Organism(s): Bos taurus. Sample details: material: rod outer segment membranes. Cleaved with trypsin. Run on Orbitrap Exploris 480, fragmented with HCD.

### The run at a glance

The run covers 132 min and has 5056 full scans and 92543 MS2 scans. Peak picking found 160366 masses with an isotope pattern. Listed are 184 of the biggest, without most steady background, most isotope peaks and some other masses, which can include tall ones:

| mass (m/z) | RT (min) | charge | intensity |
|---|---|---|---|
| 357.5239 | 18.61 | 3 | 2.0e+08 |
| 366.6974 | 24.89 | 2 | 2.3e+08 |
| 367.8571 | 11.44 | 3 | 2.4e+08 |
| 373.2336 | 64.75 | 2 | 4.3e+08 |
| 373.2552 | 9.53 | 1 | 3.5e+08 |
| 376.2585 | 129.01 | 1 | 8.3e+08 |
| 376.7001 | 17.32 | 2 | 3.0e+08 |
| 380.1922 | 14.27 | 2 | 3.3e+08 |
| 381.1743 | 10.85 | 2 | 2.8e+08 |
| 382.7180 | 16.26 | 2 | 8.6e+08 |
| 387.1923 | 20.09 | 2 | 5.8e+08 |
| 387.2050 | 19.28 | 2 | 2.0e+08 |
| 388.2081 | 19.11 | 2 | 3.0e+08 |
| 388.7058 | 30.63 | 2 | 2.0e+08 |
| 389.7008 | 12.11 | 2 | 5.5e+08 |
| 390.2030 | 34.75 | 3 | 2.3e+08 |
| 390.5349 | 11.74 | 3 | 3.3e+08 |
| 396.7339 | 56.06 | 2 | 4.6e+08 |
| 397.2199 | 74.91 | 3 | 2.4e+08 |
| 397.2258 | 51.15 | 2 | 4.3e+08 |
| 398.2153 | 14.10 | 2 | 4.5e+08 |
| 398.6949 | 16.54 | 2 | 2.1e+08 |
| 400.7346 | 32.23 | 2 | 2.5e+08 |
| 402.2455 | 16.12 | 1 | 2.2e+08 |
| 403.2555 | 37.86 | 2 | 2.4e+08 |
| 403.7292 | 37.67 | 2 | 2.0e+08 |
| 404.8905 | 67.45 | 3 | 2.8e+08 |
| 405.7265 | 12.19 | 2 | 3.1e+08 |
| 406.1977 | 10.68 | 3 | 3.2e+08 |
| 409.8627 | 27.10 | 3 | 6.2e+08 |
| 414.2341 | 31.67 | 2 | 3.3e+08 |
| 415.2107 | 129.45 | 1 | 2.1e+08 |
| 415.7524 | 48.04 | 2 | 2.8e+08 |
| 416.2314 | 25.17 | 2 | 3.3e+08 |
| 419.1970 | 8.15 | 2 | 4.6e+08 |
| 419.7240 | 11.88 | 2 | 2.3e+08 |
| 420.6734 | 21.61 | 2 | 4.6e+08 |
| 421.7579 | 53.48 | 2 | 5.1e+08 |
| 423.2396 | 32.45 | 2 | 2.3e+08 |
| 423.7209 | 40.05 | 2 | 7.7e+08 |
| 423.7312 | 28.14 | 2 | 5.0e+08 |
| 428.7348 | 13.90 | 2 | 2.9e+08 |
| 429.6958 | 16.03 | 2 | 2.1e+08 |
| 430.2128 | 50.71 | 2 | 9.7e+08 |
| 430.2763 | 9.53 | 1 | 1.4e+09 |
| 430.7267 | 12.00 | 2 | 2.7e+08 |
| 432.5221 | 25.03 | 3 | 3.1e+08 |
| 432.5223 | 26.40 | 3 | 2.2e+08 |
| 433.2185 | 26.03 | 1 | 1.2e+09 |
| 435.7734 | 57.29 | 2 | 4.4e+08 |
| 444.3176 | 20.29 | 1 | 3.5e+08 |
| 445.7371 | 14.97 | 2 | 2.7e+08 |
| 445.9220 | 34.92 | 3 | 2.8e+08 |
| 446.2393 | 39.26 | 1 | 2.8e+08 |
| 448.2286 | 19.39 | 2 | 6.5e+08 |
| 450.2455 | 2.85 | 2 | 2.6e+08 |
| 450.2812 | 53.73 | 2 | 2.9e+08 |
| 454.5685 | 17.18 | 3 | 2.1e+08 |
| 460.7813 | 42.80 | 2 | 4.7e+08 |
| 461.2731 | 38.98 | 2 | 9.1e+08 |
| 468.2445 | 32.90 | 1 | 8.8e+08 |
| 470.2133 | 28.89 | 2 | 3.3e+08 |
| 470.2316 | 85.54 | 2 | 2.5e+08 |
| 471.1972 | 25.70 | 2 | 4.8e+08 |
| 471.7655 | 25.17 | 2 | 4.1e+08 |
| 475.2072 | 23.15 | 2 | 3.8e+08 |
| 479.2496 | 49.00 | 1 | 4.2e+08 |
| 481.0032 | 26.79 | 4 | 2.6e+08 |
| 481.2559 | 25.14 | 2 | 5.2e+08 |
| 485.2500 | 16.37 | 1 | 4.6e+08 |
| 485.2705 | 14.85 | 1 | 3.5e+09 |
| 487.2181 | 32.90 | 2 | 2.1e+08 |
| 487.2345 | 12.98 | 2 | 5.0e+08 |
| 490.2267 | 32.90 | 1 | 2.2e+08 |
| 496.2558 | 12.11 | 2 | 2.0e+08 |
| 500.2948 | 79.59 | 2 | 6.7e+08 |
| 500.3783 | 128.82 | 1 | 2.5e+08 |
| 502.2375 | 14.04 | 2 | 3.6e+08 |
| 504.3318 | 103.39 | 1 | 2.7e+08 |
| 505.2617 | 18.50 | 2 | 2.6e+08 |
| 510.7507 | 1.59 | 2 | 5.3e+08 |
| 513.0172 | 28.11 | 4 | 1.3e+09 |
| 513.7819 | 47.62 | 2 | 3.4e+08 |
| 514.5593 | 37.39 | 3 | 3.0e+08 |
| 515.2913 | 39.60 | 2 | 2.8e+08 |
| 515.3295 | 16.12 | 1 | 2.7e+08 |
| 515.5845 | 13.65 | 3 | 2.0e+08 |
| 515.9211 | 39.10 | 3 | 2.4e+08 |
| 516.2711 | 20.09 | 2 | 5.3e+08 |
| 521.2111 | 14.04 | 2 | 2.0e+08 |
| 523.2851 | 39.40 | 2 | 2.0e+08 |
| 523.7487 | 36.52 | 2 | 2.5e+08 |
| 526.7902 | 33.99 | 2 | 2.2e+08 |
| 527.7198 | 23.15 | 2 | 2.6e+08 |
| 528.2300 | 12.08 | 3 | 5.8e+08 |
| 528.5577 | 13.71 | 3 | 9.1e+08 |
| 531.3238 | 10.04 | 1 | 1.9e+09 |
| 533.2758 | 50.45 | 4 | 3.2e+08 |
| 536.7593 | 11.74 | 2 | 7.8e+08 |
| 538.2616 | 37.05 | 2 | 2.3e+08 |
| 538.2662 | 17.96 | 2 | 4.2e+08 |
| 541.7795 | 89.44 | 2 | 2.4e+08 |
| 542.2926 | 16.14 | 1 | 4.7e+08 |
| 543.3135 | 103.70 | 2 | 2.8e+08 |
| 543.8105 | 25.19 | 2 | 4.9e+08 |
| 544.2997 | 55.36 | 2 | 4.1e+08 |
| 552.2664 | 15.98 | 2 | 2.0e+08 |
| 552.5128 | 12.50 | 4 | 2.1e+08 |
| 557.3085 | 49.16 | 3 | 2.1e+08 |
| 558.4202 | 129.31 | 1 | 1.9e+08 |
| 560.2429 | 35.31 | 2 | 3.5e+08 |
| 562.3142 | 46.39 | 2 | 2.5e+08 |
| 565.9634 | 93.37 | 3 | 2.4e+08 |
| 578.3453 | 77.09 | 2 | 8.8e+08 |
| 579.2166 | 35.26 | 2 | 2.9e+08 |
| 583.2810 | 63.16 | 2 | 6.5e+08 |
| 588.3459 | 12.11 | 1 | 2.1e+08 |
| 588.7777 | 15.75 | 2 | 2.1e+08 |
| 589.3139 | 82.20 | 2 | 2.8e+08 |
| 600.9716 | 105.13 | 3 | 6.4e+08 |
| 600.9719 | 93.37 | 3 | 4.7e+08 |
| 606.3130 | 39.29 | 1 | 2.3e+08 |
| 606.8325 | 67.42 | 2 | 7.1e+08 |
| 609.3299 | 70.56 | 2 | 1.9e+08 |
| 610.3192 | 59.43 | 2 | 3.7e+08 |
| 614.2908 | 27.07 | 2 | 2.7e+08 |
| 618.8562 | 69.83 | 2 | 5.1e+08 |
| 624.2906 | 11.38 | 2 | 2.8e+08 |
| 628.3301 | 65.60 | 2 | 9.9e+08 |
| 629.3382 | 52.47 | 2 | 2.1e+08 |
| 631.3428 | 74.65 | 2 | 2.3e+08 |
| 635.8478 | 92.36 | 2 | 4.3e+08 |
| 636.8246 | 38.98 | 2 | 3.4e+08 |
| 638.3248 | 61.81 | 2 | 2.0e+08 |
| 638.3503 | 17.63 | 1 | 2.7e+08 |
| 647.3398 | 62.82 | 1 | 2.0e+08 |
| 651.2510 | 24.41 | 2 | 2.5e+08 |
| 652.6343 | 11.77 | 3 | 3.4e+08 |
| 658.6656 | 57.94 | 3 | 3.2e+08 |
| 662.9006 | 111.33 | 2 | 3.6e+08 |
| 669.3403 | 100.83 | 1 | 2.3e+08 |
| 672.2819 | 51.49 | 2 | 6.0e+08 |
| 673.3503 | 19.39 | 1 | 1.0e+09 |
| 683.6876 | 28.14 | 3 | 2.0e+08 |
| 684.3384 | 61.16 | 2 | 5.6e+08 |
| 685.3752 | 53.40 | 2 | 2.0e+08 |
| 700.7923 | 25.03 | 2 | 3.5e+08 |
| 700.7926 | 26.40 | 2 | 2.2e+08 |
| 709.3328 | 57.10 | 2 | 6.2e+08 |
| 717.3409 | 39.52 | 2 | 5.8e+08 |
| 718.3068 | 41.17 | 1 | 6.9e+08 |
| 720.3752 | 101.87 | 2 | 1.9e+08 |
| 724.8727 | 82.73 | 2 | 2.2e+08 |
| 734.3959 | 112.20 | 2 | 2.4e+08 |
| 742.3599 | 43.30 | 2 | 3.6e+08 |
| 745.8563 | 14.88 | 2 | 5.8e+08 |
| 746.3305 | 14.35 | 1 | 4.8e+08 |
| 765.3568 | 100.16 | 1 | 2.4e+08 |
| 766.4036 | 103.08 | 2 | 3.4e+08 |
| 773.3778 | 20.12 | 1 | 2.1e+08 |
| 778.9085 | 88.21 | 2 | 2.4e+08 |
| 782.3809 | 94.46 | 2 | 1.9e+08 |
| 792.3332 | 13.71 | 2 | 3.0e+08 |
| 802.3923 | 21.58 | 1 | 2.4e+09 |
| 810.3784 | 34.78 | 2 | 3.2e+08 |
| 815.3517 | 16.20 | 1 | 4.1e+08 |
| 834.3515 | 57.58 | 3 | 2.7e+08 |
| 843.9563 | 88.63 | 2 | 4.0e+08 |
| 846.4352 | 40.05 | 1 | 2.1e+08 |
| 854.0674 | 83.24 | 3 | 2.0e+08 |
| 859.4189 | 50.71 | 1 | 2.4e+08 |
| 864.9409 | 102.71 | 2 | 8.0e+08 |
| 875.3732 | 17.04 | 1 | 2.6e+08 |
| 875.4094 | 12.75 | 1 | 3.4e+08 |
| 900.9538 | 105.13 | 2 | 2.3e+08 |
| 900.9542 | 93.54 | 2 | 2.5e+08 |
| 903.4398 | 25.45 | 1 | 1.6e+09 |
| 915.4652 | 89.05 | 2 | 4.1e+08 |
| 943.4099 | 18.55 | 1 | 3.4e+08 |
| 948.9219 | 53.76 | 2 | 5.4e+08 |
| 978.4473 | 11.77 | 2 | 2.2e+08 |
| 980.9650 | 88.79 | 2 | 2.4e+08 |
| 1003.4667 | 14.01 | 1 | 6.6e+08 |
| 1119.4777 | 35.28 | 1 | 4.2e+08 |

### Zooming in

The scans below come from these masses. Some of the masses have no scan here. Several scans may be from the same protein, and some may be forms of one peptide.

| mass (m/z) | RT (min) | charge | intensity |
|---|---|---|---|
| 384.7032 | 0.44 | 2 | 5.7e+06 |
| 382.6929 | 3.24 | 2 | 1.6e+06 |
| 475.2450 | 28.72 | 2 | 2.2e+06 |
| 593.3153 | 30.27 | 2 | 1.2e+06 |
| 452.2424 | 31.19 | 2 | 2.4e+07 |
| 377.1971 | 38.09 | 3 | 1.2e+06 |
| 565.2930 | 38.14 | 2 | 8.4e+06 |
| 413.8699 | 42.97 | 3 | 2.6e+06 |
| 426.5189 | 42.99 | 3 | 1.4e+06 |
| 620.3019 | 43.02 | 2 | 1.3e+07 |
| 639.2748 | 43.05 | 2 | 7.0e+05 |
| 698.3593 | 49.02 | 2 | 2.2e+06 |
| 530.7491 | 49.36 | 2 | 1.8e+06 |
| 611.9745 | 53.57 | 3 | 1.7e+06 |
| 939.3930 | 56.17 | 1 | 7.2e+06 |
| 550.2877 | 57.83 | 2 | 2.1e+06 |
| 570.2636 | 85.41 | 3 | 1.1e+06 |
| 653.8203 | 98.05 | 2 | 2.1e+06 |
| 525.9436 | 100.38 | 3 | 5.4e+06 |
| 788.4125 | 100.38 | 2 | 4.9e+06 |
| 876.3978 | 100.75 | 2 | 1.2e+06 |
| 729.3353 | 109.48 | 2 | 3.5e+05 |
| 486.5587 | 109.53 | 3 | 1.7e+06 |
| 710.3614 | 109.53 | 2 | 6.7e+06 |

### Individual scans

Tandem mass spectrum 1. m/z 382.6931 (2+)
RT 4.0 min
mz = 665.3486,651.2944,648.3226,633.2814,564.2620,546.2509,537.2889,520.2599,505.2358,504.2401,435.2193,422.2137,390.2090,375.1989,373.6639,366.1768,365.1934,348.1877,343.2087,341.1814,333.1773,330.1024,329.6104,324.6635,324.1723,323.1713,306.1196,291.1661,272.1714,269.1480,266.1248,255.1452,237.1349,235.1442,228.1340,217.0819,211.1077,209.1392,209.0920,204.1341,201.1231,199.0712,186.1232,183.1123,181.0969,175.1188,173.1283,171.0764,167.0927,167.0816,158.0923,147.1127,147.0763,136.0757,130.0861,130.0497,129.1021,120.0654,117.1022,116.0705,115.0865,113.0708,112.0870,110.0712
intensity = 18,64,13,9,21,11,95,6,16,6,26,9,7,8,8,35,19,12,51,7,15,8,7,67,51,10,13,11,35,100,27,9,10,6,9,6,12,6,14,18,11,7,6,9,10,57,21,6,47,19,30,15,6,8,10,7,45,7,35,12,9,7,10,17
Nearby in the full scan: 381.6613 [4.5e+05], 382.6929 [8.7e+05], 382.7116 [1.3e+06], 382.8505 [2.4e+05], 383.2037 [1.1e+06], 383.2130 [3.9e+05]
Putative peptide: LSESGSGK
Certainty: 0.99
Fragment matches: 129.1021 y1-H2O | 130.0861 y1-NH3 | 147.1127 y1 | 173.1283 a2 | 183.1123 b2-H2O | 186.1232 y2-H2O | 201.1231 b2 | 204.1341 y2 | 291.1661 y3 | 348.1877 y4 | 435.2193 y5 | 546.2509 y6-H2O | 564.2620 y6 | 633.2814 y7-H2O | 651.2944 y7

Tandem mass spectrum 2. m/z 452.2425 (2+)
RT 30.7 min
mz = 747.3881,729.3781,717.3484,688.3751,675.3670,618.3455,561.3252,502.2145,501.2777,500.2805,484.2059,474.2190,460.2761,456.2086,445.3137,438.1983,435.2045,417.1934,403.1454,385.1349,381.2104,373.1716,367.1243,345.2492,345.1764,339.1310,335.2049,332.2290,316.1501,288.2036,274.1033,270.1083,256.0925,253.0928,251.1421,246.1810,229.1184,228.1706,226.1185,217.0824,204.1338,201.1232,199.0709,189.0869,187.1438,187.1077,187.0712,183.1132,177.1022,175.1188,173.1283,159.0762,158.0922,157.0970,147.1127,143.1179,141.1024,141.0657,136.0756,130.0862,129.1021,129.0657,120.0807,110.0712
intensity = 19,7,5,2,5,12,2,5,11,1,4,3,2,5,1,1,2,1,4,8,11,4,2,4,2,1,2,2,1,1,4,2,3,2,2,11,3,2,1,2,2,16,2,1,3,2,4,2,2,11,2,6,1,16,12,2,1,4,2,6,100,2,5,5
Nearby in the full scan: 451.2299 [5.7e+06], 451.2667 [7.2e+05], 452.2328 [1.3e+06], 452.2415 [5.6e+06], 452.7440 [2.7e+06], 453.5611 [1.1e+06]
Putative peptide: GVEGTDVVK
Certainty: 0.99
Fragment matches: 129.1021 a2 | 130.0862 y1-NH3 | 141.0657 int GT-H2O | 147.1127 y1 | 157.0970 b2 | 159.0762 int GT | 187.0712 int EG | 189.0869 int TD-CO | 199.0709 int TD-H2O | 201.1232 int VE-CO | 217.0824 int TD | 228.1706 y2-H2O | 229.1184 int VE | 246.1810 y2 | 256.0925 int GTD-H2O | 274.1033 int GTD | 316.1501 int TDV | 345.2492 y3 | 373.1716 int GTDV | 403.1454 int EGTD | 460.2761 y4 | 561.3252 y5 | 618.3455 y6 | 729.3781 y7-H2O | 747.3881 y7

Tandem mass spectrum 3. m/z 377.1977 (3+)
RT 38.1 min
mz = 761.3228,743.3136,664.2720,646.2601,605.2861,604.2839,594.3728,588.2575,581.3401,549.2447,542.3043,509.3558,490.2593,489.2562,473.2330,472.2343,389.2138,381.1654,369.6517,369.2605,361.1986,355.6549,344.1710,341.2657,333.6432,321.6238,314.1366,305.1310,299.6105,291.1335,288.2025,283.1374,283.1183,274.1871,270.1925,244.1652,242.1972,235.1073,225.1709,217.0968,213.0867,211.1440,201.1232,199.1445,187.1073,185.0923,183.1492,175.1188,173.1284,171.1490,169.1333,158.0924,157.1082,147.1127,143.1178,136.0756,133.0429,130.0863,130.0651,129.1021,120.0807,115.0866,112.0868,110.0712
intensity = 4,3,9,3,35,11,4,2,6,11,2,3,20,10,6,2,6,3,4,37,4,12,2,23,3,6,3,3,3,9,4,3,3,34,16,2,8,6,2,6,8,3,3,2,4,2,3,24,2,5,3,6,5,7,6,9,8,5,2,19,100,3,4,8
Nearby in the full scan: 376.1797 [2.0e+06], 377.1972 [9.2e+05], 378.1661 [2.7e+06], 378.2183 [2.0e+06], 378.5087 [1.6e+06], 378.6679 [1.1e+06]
Putative peptide: RLVPDC[Carbamidomethyl]DVR
Certainty: 0.99
Fragment matches: 112.0868 imm. R-NH3 | 133.0429 imm. C(cam) | 157.1082 y1-H2O | 158.0924 y1-NH3 | 175.1188 y1 | 242.1972 a2 | 270.1925 b2 | 274.1871 y2 | 341.2657 a3 | 369.2605 b3 | 381.1654 y6(2+) | 389.2138 y3 | 549.2447 y4 | 581.3401 b5 | 646.2601 y5-H2O | 664.2720 y5 | 743.3136 y6-H2O | 761.3228 y6

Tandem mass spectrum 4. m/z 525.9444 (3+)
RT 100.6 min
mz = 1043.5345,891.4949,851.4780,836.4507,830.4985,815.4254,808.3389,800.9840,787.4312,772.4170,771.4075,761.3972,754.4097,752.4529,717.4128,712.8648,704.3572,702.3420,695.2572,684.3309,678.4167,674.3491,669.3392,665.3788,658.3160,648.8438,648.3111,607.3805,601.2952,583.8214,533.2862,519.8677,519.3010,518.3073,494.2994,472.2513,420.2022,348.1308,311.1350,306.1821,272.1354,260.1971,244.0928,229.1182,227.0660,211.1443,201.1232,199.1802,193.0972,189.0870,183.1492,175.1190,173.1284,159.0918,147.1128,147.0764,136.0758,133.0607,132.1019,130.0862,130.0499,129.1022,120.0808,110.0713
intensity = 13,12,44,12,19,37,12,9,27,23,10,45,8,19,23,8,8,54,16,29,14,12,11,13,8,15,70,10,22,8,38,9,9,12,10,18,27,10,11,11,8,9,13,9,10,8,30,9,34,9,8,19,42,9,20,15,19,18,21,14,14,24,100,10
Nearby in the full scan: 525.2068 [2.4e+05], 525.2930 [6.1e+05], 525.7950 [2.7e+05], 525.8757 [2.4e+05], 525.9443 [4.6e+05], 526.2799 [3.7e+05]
Putative peptide: RLSDETLLDIMNR
Certainty: 0.99
Fragment matches: 175.1190 y1 | 272.1354 y2-NH3 | 420.2022 y3 | 472.2513 b4 | 533.2862 y4 | 601.2952 b5 | 648.3111 y5 | 674.3491 a6 | 684.3309 b6-H2O | 702.3420 b6 | 761.3972 y6 | 787.4312 a7 | 815.4254 b7 | 1043.5345 b9

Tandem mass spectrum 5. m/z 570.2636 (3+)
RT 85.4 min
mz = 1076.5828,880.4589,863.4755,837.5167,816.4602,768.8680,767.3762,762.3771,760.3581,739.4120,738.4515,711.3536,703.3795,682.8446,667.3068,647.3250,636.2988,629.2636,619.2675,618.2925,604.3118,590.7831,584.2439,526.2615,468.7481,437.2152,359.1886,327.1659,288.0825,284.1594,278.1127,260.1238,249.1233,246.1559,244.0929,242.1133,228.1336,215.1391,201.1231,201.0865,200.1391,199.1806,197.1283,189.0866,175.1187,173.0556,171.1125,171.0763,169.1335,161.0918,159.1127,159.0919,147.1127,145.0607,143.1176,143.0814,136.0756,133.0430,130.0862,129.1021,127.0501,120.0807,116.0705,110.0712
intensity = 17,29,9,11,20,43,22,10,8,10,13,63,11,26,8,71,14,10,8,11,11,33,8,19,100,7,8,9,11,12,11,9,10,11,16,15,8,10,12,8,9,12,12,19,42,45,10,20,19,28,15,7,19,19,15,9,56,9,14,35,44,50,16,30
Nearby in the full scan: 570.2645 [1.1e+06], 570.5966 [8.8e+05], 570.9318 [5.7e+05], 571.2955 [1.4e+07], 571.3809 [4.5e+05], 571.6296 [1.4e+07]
Putative peptide: GDDGALEDIRTEFDR
Certainty: 0.99
Fragment matches: 120.0807 imm. F | 145.0607 a2 | 173.0556 b2 | 175.1187 y1 | 244.0929 int DGA | 288.0825 b3 | 437.2152 y3 | 468.7481 y7(2+) | 526.2615 y8(2+) | 590.7831 y9(2+) | 647.3250 y10(2+) | 667.3068 y5 | 682.8446 y11(2+) | 711.3536 y12(2+) | 760.3581 y13-NH3(2+) | 768.8680 y13(2+)

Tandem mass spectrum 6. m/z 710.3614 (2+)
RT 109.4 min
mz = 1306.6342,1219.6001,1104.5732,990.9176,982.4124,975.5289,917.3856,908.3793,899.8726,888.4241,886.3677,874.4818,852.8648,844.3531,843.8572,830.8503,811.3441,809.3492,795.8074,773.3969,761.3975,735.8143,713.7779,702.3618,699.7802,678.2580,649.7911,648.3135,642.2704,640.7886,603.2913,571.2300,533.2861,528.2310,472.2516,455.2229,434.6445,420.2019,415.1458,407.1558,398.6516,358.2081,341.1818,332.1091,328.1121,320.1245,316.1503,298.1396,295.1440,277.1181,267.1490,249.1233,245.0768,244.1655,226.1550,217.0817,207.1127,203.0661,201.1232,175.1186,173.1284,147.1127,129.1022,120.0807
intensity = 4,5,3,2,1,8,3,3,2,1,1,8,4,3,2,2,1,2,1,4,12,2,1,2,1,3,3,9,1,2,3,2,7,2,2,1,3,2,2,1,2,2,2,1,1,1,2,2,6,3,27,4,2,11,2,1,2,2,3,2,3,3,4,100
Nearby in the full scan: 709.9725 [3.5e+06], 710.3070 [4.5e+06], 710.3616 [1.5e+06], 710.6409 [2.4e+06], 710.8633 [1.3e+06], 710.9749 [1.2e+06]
Against scan 4, the neutral mass is about 156.10 Da lighter. The peaks in common include scan 4's y1, y3, y4, y5 and y6. Shifted by that mass: scan 4's b4 to 316.1503 (b3 here).
Putative peptide: LSDETLLDIMNR
Certainty: 0.99
Fragment matches: 173.1284 a2 | 175.1186 y1 | 201.1232 b2 | 298.1396 b3-H2O | 316.1503 b3 | 332.1091 int SDE | 420.2019 y3 | 528.2310 b5-H2O | 533.2861 y4 | 648.3135 y5 | 761.3975 y6 | 874.4818 y7 | 975.5289 y8 | 1104.5732 y9 | 1219.6001 y10 | 1306.6342 y11

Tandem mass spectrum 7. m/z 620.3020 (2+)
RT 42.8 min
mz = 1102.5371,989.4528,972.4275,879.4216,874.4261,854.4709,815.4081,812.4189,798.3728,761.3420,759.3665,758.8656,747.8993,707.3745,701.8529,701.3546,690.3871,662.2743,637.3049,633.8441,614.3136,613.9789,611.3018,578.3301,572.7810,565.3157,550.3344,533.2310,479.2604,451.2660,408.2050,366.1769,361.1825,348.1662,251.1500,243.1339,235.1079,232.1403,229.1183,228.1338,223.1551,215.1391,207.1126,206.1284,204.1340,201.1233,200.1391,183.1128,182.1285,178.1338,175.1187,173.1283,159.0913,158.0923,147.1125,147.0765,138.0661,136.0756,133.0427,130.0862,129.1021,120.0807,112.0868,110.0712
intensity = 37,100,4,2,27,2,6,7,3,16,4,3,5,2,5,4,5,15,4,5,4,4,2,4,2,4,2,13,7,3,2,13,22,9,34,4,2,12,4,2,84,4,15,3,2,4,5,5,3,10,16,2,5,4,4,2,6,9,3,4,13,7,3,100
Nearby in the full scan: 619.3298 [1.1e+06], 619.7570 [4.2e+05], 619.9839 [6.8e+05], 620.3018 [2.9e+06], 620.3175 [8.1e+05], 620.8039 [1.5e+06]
Putative peptide: HIDLVEGDEGR
Certainty: 0.99
Fragment matches: 110.0712 imm. H | 112.0868 imm. R-NH3 | 158.0923 y1-NH3 | 175.1187 y1 | 201.1233 int ID-CO | 223.1551 a2 | 229.1183 int ID | 232.1403 y2 | 251.1500 b2 | 348.1662 b3-H2O | 361.1825 y3 | 366.1769 b3 | 451.2660 a4 | 479.2604 b4 | 533.2310 y5 | 550.3344 a5 | 578.3301 b5 | 611.3018 prec-H2O(2+) | 662.2743 y6 | 707.3745 b6 | 761.3420 y7 | 874.4261 y8 | 879.4216 b8 | 972.4275 y9-NH3 | 989.4528 y9 | 1102.5371 y10

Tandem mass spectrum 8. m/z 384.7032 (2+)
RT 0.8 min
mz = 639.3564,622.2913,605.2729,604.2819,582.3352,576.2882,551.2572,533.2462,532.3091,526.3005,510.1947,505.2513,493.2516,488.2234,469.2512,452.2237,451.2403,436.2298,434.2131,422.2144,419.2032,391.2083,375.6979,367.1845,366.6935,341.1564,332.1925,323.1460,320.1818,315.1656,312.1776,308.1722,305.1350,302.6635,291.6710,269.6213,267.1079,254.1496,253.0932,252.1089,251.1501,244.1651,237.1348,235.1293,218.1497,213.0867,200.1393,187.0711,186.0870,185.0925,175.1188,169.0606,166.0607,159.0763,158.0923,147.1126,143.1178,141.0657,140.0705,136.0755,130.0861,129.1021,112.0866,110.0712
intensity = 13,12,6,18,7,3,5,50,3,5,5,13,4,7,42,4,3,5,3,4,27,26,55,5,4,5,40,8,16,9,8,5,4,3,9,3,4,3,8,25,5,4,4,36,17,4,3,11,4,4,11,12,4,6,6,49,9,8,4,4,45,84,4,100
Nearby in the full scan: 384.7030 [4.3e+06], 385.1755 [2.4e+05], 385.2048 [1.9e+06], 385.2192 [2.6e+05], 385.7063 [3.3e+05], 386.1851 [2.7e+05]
Putative peptide: EGLHNAK
Certainty: 0.99
Fragment matches: 110.0712 imm. H | 129.1021 y1-H2O | 130.0861 y1-NH3 | 147.1126 y1 | 158.0923 int NA-CO | 159.0763 a2 | 169.0606 b2-H2O | 186.0870 int NA | 187.0711 b2 | 200.1393 y2-H2O | 218.1497 y2 | 235.1293 y4(2+) | 251.1501 int LH | 252.1089 int HN | 291.6710 y5(2+) | 308.1722 int GLH | 315.1656 y3-NH3 | 320.1818 y6(2+) | 323.1460 int HNA | 332.1925 y3 | 375.6979 prec-H2O(2+) | 419.2032 b4-H2O | 422.2144 int GLHN | 436.2298 int LHNA | 451.2403 y4-H2O | 452.2237 y4-NH3 | 469.2512 y4 | 533.2462 b5-H2O | 551.2572 b5 | 582.3352 y5 | 604.2819 b6-H2O | 605.2729 b6-NH3 | 622.2913 b6 | 639.3564 y6

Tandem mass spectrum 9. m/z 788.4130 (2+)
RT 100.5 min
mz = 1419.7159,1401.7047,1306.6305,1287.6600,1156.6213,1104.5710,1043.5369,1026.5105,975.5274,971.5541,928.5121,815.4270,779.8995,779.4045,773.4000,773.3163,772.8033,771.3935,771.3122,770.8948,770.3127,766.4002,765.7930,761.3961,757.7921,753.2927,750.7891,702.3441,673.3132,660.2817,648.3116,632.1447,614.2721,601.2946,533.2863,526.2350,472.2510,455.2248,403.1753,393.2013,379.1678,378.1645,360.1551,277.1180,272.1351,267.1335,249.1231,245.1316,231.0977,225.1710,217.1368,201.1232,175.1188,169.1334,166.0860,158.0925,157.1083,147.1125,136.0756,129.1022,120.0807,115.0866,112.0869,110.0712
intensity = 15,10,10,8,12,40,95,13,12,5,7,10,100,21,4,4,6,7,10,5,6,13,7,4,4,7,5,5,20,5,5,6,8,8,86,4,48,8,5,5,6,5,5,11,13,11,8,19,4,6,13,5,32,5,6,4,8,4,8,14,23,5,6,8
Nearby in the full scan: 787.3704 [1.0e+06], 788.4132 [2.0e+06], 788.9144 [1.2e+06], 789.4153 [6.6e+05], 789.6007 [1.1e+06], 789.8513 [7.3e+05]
Same neutral mass as scan 4, at another charge and at about the same time. Recurring here: scan 4's b5, b6, b7, b9, y1, y4, y5 and y6.
Putative peptide: RLSDETLLDIMNR
Certainty: 0.99
Fragment matches: 112.0869 imm. R-NH3 | 157.1083 y1-H2O | 158.0925 y1-NH3 | 175.1188 y1 | 201.1232 int LS | 217.1368 int IM-CO | 231.0977 int ET | 245.1316 int IM | 272.1351 y2-NH3 | 403.1753 y3-NH3 | 455.2248 b4-NH3 | 472.2510 b4 | 533.2863 y4 | 601.2946 b5 | 648.3116 y5 | 702.3441 b6 | 761.3961 y6 | 779.4045 prec-H2O(2+) | 779.8995 prec-NH3(2+) | 815.4270 b7 | 928.5121 b8 | 975.5274 y8 | 1026.5105 b9-NH3 | 1043.5369 b9 | 1104.5710 y9 | 1156.6213 b10 | 1287.6600 b11 | 1306.6305 y11 | 1401.7047 b12 | 1419.7159 y12

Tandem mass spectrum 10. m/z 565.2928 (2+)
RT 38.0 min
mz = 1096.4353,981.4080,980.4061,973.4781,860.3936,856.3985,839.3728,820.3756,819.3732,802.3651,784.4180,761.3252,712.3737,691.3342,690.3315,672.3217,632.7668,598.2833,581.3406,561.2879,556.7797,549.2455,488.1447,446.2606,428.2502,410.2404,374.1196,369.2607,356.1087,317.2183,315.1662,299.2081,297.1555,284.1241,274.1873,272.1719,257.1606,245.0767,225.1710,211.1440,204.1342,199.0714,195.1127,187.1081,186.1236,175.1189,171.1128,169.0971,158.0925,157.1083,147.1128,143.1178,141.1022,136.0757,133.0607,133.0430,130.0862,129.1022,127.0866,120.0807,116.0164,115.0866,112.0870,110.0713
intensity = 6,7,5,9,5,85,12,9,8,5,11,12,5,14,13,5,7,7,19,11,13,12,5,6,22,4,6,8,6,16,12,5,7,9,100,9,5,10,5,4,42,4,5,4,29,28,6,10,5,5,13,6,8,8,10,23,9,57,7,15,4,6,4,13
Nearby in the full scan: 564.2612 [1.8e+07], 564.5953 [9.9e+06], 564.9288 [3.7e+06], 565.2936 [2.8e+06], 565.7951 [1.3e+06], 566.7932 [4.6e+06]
Same neutral mass as scan 3, at another charge and at about the same time. Recurring here: that scan's b3, b5, y1, y2, y4 and y6.
Putative peptide: RLVPDC[Carbamidomethyl]DVR
Certainty: 0.99
Fragment matches: 112.0870 imm. R-NH3 | 133.0430 imm. C(cam) | 157.1083 y1-H2O | 158.0925 y1-NH3 | 175.1189 y1 | 257.1606 y2-NH3 | 274.1873 y2 | 369.2607 b3 | 488.1447 int PDC[Carbamidomethyl]D | 549.2455 y4 | 556.7797 prec-NH3(2+) | 581.3406 b5 | 761.3252 y6 | 839.3728 b7-NH3 | 856.3985 b7 | 860.3936 y7 | 973.4781 y8
Further peaks fit a co-eluting peptide: LGKEPADC[Carbamidomethyl]EEDELGK [z=3] - 147.1128 y1 | 171.1128 b2 | 204.1342 y2 | 299.2081 b3 | 317.2183 y3 | 428.2502 b4 | 446.2606 y4 | 561.2879 y5 | 690.3315 y6 | 819.3732 y7

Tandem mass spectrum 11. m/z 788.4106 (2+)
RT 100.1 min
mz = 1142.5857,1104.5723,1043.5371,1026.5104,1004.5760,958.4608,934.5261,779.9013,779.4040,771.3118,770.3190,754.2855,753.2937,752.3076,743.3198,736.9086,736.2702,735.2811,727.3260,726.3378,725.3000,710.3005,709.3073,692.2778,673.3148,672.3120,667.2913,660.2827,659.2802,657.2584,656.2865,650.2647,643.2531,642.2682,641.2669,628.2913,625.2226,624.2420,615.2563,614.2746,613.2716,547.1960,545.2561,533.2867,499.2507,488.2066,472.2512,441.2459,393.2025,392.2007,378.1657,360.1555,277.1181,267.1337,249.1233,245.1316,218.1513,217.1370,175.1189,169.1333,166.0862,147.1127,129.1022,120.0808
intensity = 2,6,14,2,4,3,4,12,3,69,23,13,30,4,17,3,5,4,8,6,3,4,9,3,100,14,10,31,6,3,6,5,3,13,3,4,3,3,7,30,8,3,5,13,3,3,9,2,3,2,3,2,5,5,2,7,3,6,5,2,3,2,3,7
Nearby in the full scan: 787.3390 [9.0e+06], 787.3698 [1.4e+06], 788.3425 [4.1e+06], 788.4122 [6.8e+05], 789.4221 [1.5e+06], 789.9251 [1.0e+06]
Putative peptide: RLSDETLLDIMNR
Certainty: 0.35
Fragment matches: 175.1189 y1 | 472.2512 b4 | 533.2867 y4 | 779.4040 prec-H2O(2+) | 779.9013 prec-NH3(2+) | 1026.5104 b9-NH3 | 1043.5371 b9 | 1104.5723 y9

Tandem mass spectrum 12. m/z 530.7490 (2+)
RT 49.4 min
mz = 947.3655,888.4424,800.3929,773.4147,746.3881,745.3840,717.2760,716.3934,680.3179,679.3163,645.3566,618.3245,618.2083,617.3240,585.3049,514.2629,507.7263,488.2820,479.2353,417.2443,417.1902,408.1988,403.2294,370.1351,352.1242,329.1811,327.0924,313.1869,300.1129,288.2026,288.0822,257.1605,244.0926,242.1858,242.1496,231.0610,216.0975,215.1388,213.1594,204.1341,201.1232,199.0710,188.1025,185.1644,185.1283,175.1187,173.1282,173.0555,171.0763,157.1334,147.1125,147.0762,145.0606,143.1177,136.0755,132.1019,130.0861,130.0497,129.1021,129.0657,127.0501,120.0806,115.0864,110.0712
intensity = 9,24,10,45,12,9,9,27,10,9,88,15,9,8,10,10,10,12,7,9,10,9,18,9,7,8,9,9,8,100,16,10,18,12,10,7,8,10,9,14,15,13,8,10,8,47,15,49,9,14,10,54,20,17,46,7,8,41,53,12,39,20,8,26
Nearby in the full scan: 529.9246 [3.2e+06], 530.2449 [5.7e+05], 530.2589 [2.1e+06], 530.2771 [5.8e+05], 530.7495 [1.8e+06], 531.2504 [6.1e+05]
Compared with scan 5, this peptide measures about 648.29 Da lighter. Shared peaks include that scan's b2, b3 and y1.
Putative peptide: GDDGALEDIR
Certainty: 0.99
Fragment matches: 145.0606 a2 | 173.0555 b2 | 175.1187 y1 | 242.1496 int GAL | 244.0926 int DGA | 288.0822 b3 | 288.2026 y2 | 327.0924 b4-H2O | 403.2294 y3 | 514.2629 y4-H2O | 645.3566 y5 | 716.3934 y6 | 773.4147 y7 | 888.4424 y8

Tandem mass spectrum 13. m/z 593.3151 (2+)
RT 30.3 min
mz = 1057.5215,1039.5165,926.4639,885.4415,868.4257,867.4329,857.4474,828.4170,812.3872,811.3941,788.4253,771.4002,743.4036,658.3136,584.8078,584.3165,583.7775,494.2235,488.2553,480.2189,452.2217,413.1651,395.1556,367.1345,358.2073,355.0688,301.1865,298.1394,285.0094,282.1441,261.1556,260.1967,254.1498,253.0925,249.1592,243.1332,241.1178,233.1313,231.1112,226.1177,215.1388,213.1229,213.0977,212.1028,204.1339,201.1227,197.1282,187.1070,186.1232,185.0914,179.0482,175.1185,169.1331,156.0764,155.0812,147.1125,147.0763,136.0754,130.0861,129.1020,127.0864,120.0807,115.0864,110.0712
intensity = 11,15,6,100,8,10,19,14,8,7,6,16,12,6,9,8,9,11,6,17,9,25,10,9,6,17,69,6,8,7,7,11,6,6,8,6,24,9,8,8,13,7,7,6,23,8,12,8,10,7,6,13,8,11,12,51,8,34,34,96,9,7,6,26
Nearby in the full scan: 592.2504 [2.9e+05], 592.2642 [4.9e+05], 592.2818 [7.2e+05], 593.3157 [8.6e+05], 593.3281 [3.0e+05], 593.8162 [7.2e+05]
Putative peptide: EIDRGSLNPGK
Certainty: 0.99
Fragment matches: 129.1020 y1-H2O | 130.0861 y1-NH3 | 147.1125 y1 | 186.1232 y2-H2O | 187.1070 y2-NH3 | 204.1339 y2 | 215.1388 a2 | 243.1332 b2 | 301.1865 y3 | 658.3136 b6 | 743.4036 a7 | 771.4002 b7 | 857.4474 a8 | 867.4329 b8-H2O | 885.4415 b8 | 926.4639 y9-NH3 | 1039.5165 b10

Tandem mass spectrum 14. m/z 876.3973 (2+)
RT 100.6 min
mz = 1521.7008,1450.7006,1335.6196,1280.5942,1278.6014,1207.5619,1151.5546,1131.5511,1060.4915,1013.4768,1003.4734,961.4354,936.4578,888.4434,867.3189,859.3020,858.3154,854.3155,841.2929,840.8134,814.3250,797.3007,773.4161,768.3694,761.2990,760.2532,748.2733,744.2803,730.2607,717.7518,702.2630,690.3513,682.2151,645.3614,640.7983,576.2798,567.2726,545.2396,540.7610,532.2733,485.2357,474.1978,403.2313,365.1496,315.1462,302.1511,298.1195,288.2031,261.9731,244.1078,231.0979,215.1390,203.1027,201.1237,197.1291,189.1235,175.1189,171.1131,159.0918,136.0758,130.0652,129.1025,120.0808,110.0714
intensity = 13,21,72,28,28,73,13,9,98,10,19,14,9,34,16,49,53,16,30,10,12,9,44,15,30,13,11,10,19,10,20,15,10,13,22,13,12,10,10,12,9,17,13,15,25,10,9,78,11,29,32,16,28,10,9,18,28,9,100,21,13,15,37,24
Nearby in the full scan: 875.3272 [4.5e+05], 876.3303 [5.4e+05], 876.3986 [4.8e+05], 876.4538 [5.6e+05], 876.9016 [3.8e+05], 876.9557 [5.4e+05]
Compared with scan 12, the neutral mass is about 691.30 Da heavier. The peaks in common include that scan's y1, y2, y3, y5, y7 and y8.
Putative peptide: TEWGAFGDDGALEDIR
Certainty: 0.99
Fragment matches: 120.0808 imm. F | 159.0918 imm. W | 175.1189 y1 | 203.1027 a2 | 231.0979 b2 | 244.1078 int WG | 288.2031 y2 | 315.1462 int WGA | 403.2313 y3 | 474.1978 b4 | 532.2733 y4 | 545.2396 b5 | 645.3614 y5 | 773.4161 y7 | 888.4434 y8 | 1003.4734 y9 | 1060.4915 y10 | 1207.5619 y11 | 1278.6014 y12 | 1335.6196 y13 | 1521.7008 y14

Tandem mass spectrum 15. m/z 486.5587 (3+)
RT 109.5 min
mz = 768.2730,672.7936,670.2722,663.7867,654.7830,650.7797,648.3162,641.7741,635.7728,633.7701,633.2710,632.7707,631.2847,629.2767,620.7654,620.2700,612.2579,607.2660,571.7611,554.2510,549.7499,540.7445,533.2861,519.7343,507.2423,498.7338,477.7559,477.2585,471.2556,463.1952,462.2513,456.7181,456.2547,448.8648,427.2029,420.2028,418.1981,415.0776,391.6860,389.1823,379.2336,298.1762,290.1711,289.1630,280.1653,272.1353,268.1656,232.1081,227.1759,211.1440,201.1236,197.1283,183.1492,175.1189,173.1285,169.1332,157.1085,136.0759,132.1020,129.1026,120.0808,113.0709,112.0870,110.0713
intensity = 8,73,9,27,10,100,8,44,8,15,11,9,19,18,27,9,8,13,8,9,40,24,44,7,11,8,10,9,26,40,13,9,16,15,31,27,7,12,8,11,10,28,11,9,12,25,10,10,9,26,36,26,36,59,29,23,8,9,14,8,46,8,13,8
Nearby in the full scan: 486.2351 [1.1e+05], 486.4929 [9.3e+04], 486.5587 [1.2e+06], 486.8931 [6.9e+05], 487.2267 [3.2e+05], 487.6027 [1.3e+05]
Relative to scan 6, the neutral mass is about 37.95 Da heavier. Recurring here: scan 6's b2, y1, y3 and y4.
Putative peptide: LSDETLLDIMNR and a calcium ion in place of two protons (+37.947 Da), position not fixed by the fragments
Certainty: 0.90
Fragment matches: 112.0870 imm. R-NH3 | 157.1085 y1-H2O | 173.1285 a2 | 175.1189 y1 | 201.1236 b2 | 272.1353 y2-NH3 | 289.1630 y2 | 420.2028 y3 | 448.8648 y11(3+) | 456.7181 y7(2+) | 498.7338 y8-NH3(2+) | 507.2423 y8(2+) | 533.2861 y4 | 571.7611 y9(2+) | 620.2700 y10-H2O(2+) | 620.7654 y10-NH3(2+) | 629.2767 y10(2+) | 663.7867 y11-H2O(2+) | 672.7936 y11(2+)

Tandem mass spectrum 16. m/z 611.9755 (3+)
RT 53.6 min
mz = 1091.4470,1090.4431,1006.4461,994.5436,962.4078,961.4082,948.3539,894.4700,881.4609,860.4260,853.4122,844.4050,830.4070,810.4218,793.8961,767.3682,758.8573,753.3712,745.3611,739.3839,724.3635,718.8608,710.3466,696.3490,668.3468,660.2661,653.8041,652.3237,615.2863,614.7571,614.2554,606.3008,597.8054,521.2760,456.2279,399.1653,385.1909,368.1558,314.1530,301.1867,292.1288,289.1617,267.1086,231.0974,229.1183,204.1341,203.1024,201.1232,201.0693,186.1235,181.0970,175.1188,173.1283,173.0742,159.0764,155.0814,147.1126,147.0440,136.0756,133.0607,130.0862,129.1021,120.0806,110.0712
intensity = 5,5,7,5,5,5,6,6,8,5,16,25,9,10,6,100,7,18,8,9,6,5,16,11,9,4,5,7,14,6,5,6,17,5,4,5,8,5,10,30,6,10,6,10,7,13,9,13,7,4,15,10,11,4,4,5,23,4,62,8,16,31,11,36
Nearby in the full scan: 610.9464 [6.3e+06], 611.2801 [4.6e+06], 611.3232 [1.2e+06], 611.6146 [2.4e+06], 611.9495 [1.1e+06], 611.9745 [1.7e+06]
Against scan 13, the neutral mass is about 648.29 Da heavier. Recurring here: that scan's y1, y2 and y3.
Putative peptide: TEFDREIDRGSLNPGK
Certainty: 0.90
Fragment matches: 120.0806 imm. F | 129.1021 y1-H2O | 130.0862 y1-NH3 | 147.1126 y1 | 186.1235 y2-H2O | 203.1024 a2 | 204.1341 y2 | 231.0974 b2 | 301.1867 y3 | 606.3008 prec-NH3(3+) | 653.8041 b11(2+) | 710.3466 b12(2+) | 758.8573 b13-NH3(2+) | 767.3682 b13(2+) | 793.8961 y14-NH3(2+) | 844.4050 b15(2+) | 1006.4461 b8

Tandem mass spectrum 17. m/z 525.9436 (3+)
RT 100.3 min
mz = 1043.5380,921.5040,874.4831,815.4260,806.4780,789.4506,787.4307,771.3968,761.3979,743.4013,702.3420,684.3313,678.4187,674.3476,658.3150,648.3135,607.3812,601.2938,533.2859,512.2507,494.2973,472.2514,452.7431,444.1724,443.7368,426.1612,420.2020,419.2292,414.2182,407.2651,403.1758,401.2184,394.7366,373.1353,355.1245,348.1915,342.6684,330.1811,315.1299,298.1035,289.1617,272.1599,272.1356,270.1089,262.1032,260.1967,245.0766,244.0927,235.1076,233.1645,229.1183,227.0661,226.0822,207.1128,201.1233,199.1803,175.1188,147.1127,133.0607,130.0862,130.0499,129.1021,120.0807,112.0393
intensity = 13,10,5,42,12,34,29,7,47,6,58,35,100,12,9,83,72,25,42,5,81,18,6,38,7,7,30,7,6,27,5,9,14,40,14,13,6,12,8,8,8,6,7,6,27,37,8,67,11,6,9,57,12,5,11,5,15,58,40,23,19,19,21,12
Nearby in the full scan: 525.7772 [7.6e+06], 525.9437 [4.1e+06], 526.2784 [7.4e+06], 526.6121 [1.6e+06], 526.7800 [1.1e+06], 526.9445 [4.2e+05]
The same precursor as scan 4 and at about the same time. Recurring here: that scan's b6, b7, b9, y1, y3, y4, y5 and y6.
Putative peptide: RLSDETLLDIMNR
Certainty: 0.99
Fragment matches: 175.1188 y1 | 272.1356 y2-NH3 | 289.1617 y2 | 342.6684 b6-H2O(2+) | 403.1758 y3-NH3 | 420.2020 y3 | 472.2514 b4 | 533.2859 y4 | 601.2938 b5 | 648.3135 y5 | 674.3476 a6 | 684.3313 b6-H2O | 702.3420 b6 | 761.3979 y6 | 787.4307 a7 | 815.4260 b7 | 874.4831 y7 | 1043.5380 b9

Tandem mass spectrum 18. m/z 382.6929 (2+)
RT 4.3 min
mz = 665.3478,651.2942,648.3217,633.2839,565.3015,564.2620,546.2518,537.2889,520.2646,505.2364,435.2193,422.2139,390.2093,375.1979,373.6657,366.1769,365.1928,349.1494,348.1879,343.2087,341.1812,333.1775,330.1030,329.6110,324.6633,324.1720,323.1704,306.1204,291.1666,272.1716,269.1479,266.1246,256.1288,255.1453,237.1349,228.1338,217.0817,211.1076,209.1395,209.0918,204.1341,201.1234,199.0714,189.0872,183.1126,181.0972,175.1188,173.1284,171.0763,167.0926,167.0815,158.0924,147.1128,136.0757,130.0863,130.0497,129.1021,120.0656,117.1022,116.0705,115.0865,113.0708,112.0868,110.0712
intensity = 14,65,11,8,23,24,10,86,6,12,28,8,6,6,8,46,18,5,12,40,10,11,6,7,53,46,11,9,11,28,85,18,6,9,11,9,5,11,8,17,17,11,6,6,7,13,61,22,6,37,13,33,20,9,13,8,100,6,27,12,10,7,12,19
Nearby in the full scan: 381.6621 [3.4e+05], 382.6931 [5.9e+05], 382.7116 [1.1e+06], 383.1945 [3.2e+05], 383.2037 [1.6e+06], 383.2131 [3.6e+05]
The same precursor as scan 1 and at about the same time. Shared peaks include scan 1's b2, y1, y2, y3, y4, y5, y6 and y7.
Putative peptide: LSESGSGK
Certainty: 0.99
Fragment matches: 129.1021 y1-H2O | 130.0863 y1-NH3 | 147.1128 y1 | 173.1284 a2 | 183.1126 b2-H2O | 201.1234 b2 | 204.1341 y2 | 291.1666 y3 | 348.1879 y4 | 435.2193 y5 | 546.2518 y6-H2O | 564.2620 y6 | 633.2839 y7-H2O | 651.2942 y7

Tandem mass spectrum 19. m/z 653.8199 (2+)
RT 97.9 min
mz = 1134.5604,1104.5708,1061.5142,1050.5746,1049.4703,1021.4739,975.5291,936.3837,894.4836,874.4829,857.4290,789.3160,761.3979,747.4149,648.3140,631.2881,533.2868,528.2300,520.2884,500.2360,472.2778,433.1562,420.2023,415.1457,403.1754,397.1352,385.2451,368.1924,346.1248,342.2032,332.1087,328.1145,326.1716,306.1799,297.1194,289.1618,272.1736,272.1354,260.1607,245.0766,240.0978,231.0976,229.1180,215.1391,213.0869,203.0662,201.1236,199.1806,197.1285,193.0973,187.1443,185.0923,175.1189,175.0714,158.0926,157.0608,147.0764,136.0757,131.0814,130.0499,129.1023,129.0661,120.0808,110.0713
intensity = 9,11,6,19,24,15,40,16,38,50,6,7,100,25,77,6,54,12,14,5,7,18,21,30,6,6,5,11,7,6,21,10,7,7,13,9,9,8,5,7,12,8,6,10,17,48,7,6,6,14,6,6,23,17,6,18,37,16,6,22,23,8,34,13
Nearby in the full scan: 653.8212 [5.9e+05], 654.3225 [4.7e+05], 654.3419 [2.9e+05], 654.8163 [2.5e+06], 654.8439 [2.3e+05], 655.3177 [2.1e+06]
Compared with scan 6, this peptide measures about 113.08 Da lighter. Shared peaks include scan 6's y1, y3, y4, y5, y6, y7, y8 and y9. Moved by the same mass: that scan's b3 to 203.0662 (b2 here).
Putative peptide: SDETLLDIMNR
Certainty: 0.99
Fragment matches: 158.0926 y1-NH3 | 175.0714 a2 | 175.1189 y1 | 187.1443 int TL-CO | 197.1285 int TL-H2O | 201.1236 int LD-CO | 203.0662 b2 | 213.0869 int ET-H2O | 215.1391 int TL | 229.1180 int LD | 231.0976 int ET | 245.0766 int DE | 272.1354 y2-NH3 | 289.1618 y2 | 328.1145 int DET-H2O | 332.1087 b3 | 342.2032 int LLD | 346.1248 int DET | 403.1754 y3-NH3 | 415.1457 b4-H2O | 420.2023 y3 | 433.1562 b4 | 528.2300 b5-H2O | 533.2868 y4 | 631.2881 y5-NH3 | 648.3140 y5 | 761.3979 y6 | 874.4829 y7 | 975.5291 y8 | 1104.5708 y9

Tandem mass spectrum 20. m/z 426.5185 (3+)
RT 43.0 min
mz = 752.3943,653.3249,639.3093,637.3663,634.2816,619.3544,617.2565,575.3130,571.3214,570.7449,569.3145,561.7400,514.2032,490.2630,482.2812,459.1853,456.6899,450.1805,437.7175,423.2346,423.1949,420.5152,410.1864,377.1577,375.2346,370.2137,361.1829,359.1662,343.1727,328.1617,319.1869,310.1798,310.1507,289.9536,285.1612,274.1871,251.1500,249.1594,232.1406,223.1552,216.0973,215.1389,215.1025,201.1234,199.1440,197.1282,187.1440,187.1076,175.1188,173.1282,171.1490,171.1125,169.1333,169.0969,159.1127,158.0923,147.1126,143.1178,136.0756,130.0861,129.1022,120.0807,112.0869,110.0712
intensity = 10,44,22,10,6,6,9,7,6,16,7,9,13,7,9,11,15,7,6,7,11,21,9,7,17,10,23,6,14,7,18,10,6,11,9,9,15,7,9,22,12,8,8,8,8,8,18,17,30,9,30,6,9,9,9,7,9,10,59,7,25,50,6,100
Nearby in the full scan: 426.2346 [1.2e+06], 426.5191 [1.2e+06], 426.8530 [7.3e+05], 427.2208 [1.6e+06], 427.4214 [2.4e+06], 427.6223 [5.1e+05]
Relative to scan 7, the neutral mass is about 37.94 Da heavier. The peaks in common include scan 7's b2, y1, y2 and y3.
Putative peptide: HIDLVEGDEGR with a calcium ion in place of two protons (+37.947 Da); the site is not settled
Certainty: 0.90
Fragment matches: 110.0712 imm. H | 112.0869 imm. R-NH3 | 158.0923 y1-NH3 | 175.1188 y1 | 223.1552 a2 | 232.1406 y2 | 251.1500 b2 | 343.1727 y3-H2O | 361.1829 y3 | 420.5152 prec-H2O(3+) | 450.1805 b8-H2O(2+) | 456.6899 y8(2+) | 459.1853 b8(2+) | 514.2032 y9(2+) | 561.7400 y10-H2O(2+) | 570.7449 y10(2+)

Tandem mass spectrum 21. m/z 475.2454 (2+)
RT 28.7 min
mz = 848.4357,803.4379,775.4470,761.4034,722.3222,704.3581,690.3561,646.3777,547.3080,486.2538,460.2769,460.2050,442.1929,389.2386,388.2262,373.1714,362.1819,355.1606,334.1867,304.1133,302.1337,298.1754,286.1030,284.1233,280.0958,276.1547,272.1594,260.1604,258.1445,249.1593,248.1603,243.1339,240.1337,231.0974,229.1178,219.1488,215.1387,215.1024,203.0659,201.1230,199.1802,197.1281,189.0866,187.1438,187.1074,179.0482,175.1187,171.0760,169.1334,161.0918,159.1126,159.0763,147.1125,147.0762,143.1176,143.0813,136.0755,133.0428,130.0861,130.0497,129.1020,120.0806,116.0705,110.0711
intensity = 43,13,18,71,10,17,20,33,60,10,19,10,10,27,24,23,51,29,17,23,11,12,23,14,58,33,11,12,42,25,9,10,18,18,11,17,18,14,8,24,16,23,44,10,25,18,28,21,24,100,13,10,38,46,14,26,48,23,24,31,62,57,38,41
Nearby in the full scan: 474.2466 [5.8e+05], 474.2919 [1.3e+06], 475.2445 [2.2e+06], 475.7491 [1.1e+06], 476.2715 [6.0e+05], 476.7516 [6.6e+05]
Putative peptide: TSDVSAIEK
Certainty: 0.99
Fragment matches: 129.1020 y1-H2O | 130.0861 y1-NH3 | 147.1125 y1 | 161.0918 a2 | 171.0760 b2-H2O | 189.0866 b2 | 258.1445 y2-H2O | 272.1594 int SAI | 276.1547 y2 | 284.1233 int SDV-H2O | 286.1030 b3-H2O | 302.1337 int SDV | 304.1133 b3 | 373.1714 int DVSA | 389.2386 y3 | 460.2769 y4 | 547.3080 y5 | 646.3777 y6 | 761.4034 y7 | 848.4357 y8

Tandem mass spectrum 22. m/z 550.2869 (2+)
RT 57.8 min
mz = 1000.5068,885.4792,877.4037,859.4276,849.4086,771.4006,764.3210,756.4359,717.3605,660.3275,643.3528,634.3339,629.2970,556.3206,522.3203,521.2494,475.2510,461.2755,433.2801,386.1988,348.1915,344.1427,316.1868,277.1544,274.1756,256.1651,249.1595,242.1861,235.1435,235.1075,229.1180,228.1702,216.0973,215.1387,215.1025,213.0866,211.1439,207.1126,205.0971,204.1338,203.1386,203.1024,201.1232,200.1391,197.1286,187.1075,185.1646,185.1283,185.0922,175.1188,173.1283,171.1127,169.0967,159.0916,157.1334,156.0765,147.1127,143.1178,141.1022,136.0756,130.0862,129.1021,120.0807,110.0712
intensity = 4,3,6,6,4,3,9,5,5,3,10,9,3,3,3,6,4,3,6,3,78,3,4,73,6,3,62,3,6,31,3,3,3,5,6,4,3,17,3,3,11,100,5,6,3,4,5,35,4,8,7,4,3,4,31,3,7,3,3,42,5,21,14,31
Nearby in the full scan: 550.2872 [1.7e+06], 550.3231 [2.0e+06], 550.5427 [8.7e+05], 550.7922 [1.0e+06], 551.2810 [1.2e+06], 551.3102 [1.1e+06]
Putative peptide: VDELSLNPGR
Certainty: 0.80
Fragment matches: 175.1188 y1 | 187.1075 a2 | 215.1025 b2 | 344.1427 b3 | 556.3206 y5 | 643.3528 y6 | 756.4359 y7 | 885.4792 y8 | 1000.5068 y9

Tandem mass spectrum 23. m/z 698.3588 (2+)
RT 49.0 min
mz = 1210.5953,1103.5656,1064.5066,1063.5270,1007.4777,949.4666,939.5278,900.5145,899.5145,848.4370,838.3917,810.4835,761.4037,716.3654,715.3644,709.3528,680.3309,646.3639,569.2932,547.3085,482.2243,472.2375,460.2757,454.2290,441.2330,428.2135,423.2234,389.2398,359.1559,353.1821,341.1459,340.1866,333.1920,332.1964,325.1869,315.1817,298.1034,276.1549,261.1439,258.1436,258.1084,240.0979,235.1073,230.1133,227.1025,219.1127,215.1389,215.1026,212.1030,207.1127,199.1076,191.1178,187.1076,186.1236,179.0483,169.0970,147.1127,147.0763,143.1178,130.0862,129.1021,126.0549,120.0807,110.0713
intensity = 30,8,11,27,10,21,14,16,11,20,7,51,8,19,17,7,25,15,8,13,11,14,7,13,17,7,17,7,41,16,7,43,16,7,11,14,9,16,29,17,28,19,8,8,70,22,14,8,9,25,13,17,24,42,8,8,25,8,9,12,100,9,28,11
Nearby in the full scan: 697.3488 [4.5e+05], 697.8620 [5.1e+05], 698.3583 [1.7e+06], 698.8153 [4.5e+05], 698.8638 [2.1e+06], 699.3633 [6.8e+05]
Relative to scan 21, this peptide measures about 446.23 Da heavier. The peaks in common include scan 21's y1, y2, y3, y4, y5, y7 and y8.
Putative peptide: GKFNTSDVSAIEK
Certainty: 0.99
Fragment matches: 120.0807 imm. F | 129.1021 y1-H2O | 130.0862 y1-NH3 | 147.1127 y1 | 169.0970 b2-NH3 | 186.1236 b2 | 258.1436 y2-H2O | 276.1549 y2 | 315.1817 b3-H2O | 333.1920 b3 | 389.2398 y3 | 460.2757 y4 | 547.3085 y5 | 761.4037 y7 | 848.4370 y8 | 1007.4777 b10 | 1063.5270 y10 | 1210.5953 y11

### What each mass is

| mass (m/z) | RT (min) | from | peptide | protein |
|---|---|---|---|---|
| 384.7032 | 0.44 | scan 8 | EGLHNAK | HK1 |
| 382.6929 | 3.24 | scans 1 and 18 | LSESGSGK | HK1 |
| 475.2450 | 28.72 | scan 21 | TSDVSAIEK | HK1 |
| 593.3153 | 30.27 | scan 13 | EIDRGSLNPGK | HK1 |
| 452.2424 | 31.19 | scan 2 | GVEGTDVVK | HK1 |
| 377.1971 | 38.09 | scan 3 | RLVPDC[Carbamidomethyl]DVR | HK1 |
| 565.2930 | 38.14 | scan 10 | RLVPDC[Carbamidomethyl]DVR | HK1 |
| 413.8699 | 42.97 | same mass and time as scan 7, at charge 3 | HIDLVEGDEGR | HK1 |
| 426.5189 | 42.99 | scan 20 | HIDLVEGDEGR + a calcium ion in place of two protons (+37.947 Da) (site open) | HK1 |
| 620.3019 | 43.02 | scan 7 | HIDLVEGDEGR | HK1 |
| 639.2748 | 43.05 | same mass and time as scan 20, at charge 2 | HIDLVEGDEGR with a calcium ion in place of two protons (+37.947 Da) (unlocalised) | HK1 |
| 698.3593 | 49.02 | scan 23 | GKFNTSDVSAIEK | HK1 |
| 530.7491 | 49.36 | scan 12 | GDDGALEDIR | HK1 |
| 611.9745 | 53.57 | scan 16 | TEFDREIDRGSLNPGK | HK1 |
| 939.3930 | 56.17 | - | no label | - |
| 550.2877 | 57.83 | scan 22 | VDELSLNPGR (uncertain) | a variant or close relative of HK1, if the peptide is right |
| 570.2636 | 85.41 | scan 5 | GDDGALEDIRTEFDR | HK1 |
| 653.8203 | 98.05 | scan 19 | SDETLLDIMNR | HK1 |
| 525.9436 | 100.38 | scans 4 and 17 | RLSDETLLDIMNR | HK1 |
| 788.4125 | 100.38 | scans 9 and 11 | RLSDETLLDIMNR | HK1 |
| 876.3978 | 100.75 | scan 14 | TEWGAFGDDGALEDIR | HK1 |
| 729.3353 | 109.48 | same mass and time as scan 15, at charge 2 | LSDETLLDIMNR, carrying a calcium ion in place of two protons (+37.947 Da) at an undetermined site | HK1 |
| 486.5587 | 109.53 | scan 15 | LSDETLLDIMNR, carrying a calcium ion in place of two protons (+37.947 Da) at an undetermined site | HK1 |
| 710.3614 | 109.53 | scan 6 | LSDETLLDIMNR | HK1 |

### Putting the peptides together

- Scans 1, 2, 3, 4, 5, 6, 7, 8, 9, 10, 12, 13, 14, 15, 16, 17, 18, 19, 20, 21 and 23: 15 peptides of hexokinase (HK1, A0A3Q1M0F0). These scans cover residues 108-120, 257-265, 322-332, 337-368, 410-422, 425-431, 511-519 and 522-529 of its 995 residues. Scans 11 and 22 may belong here too.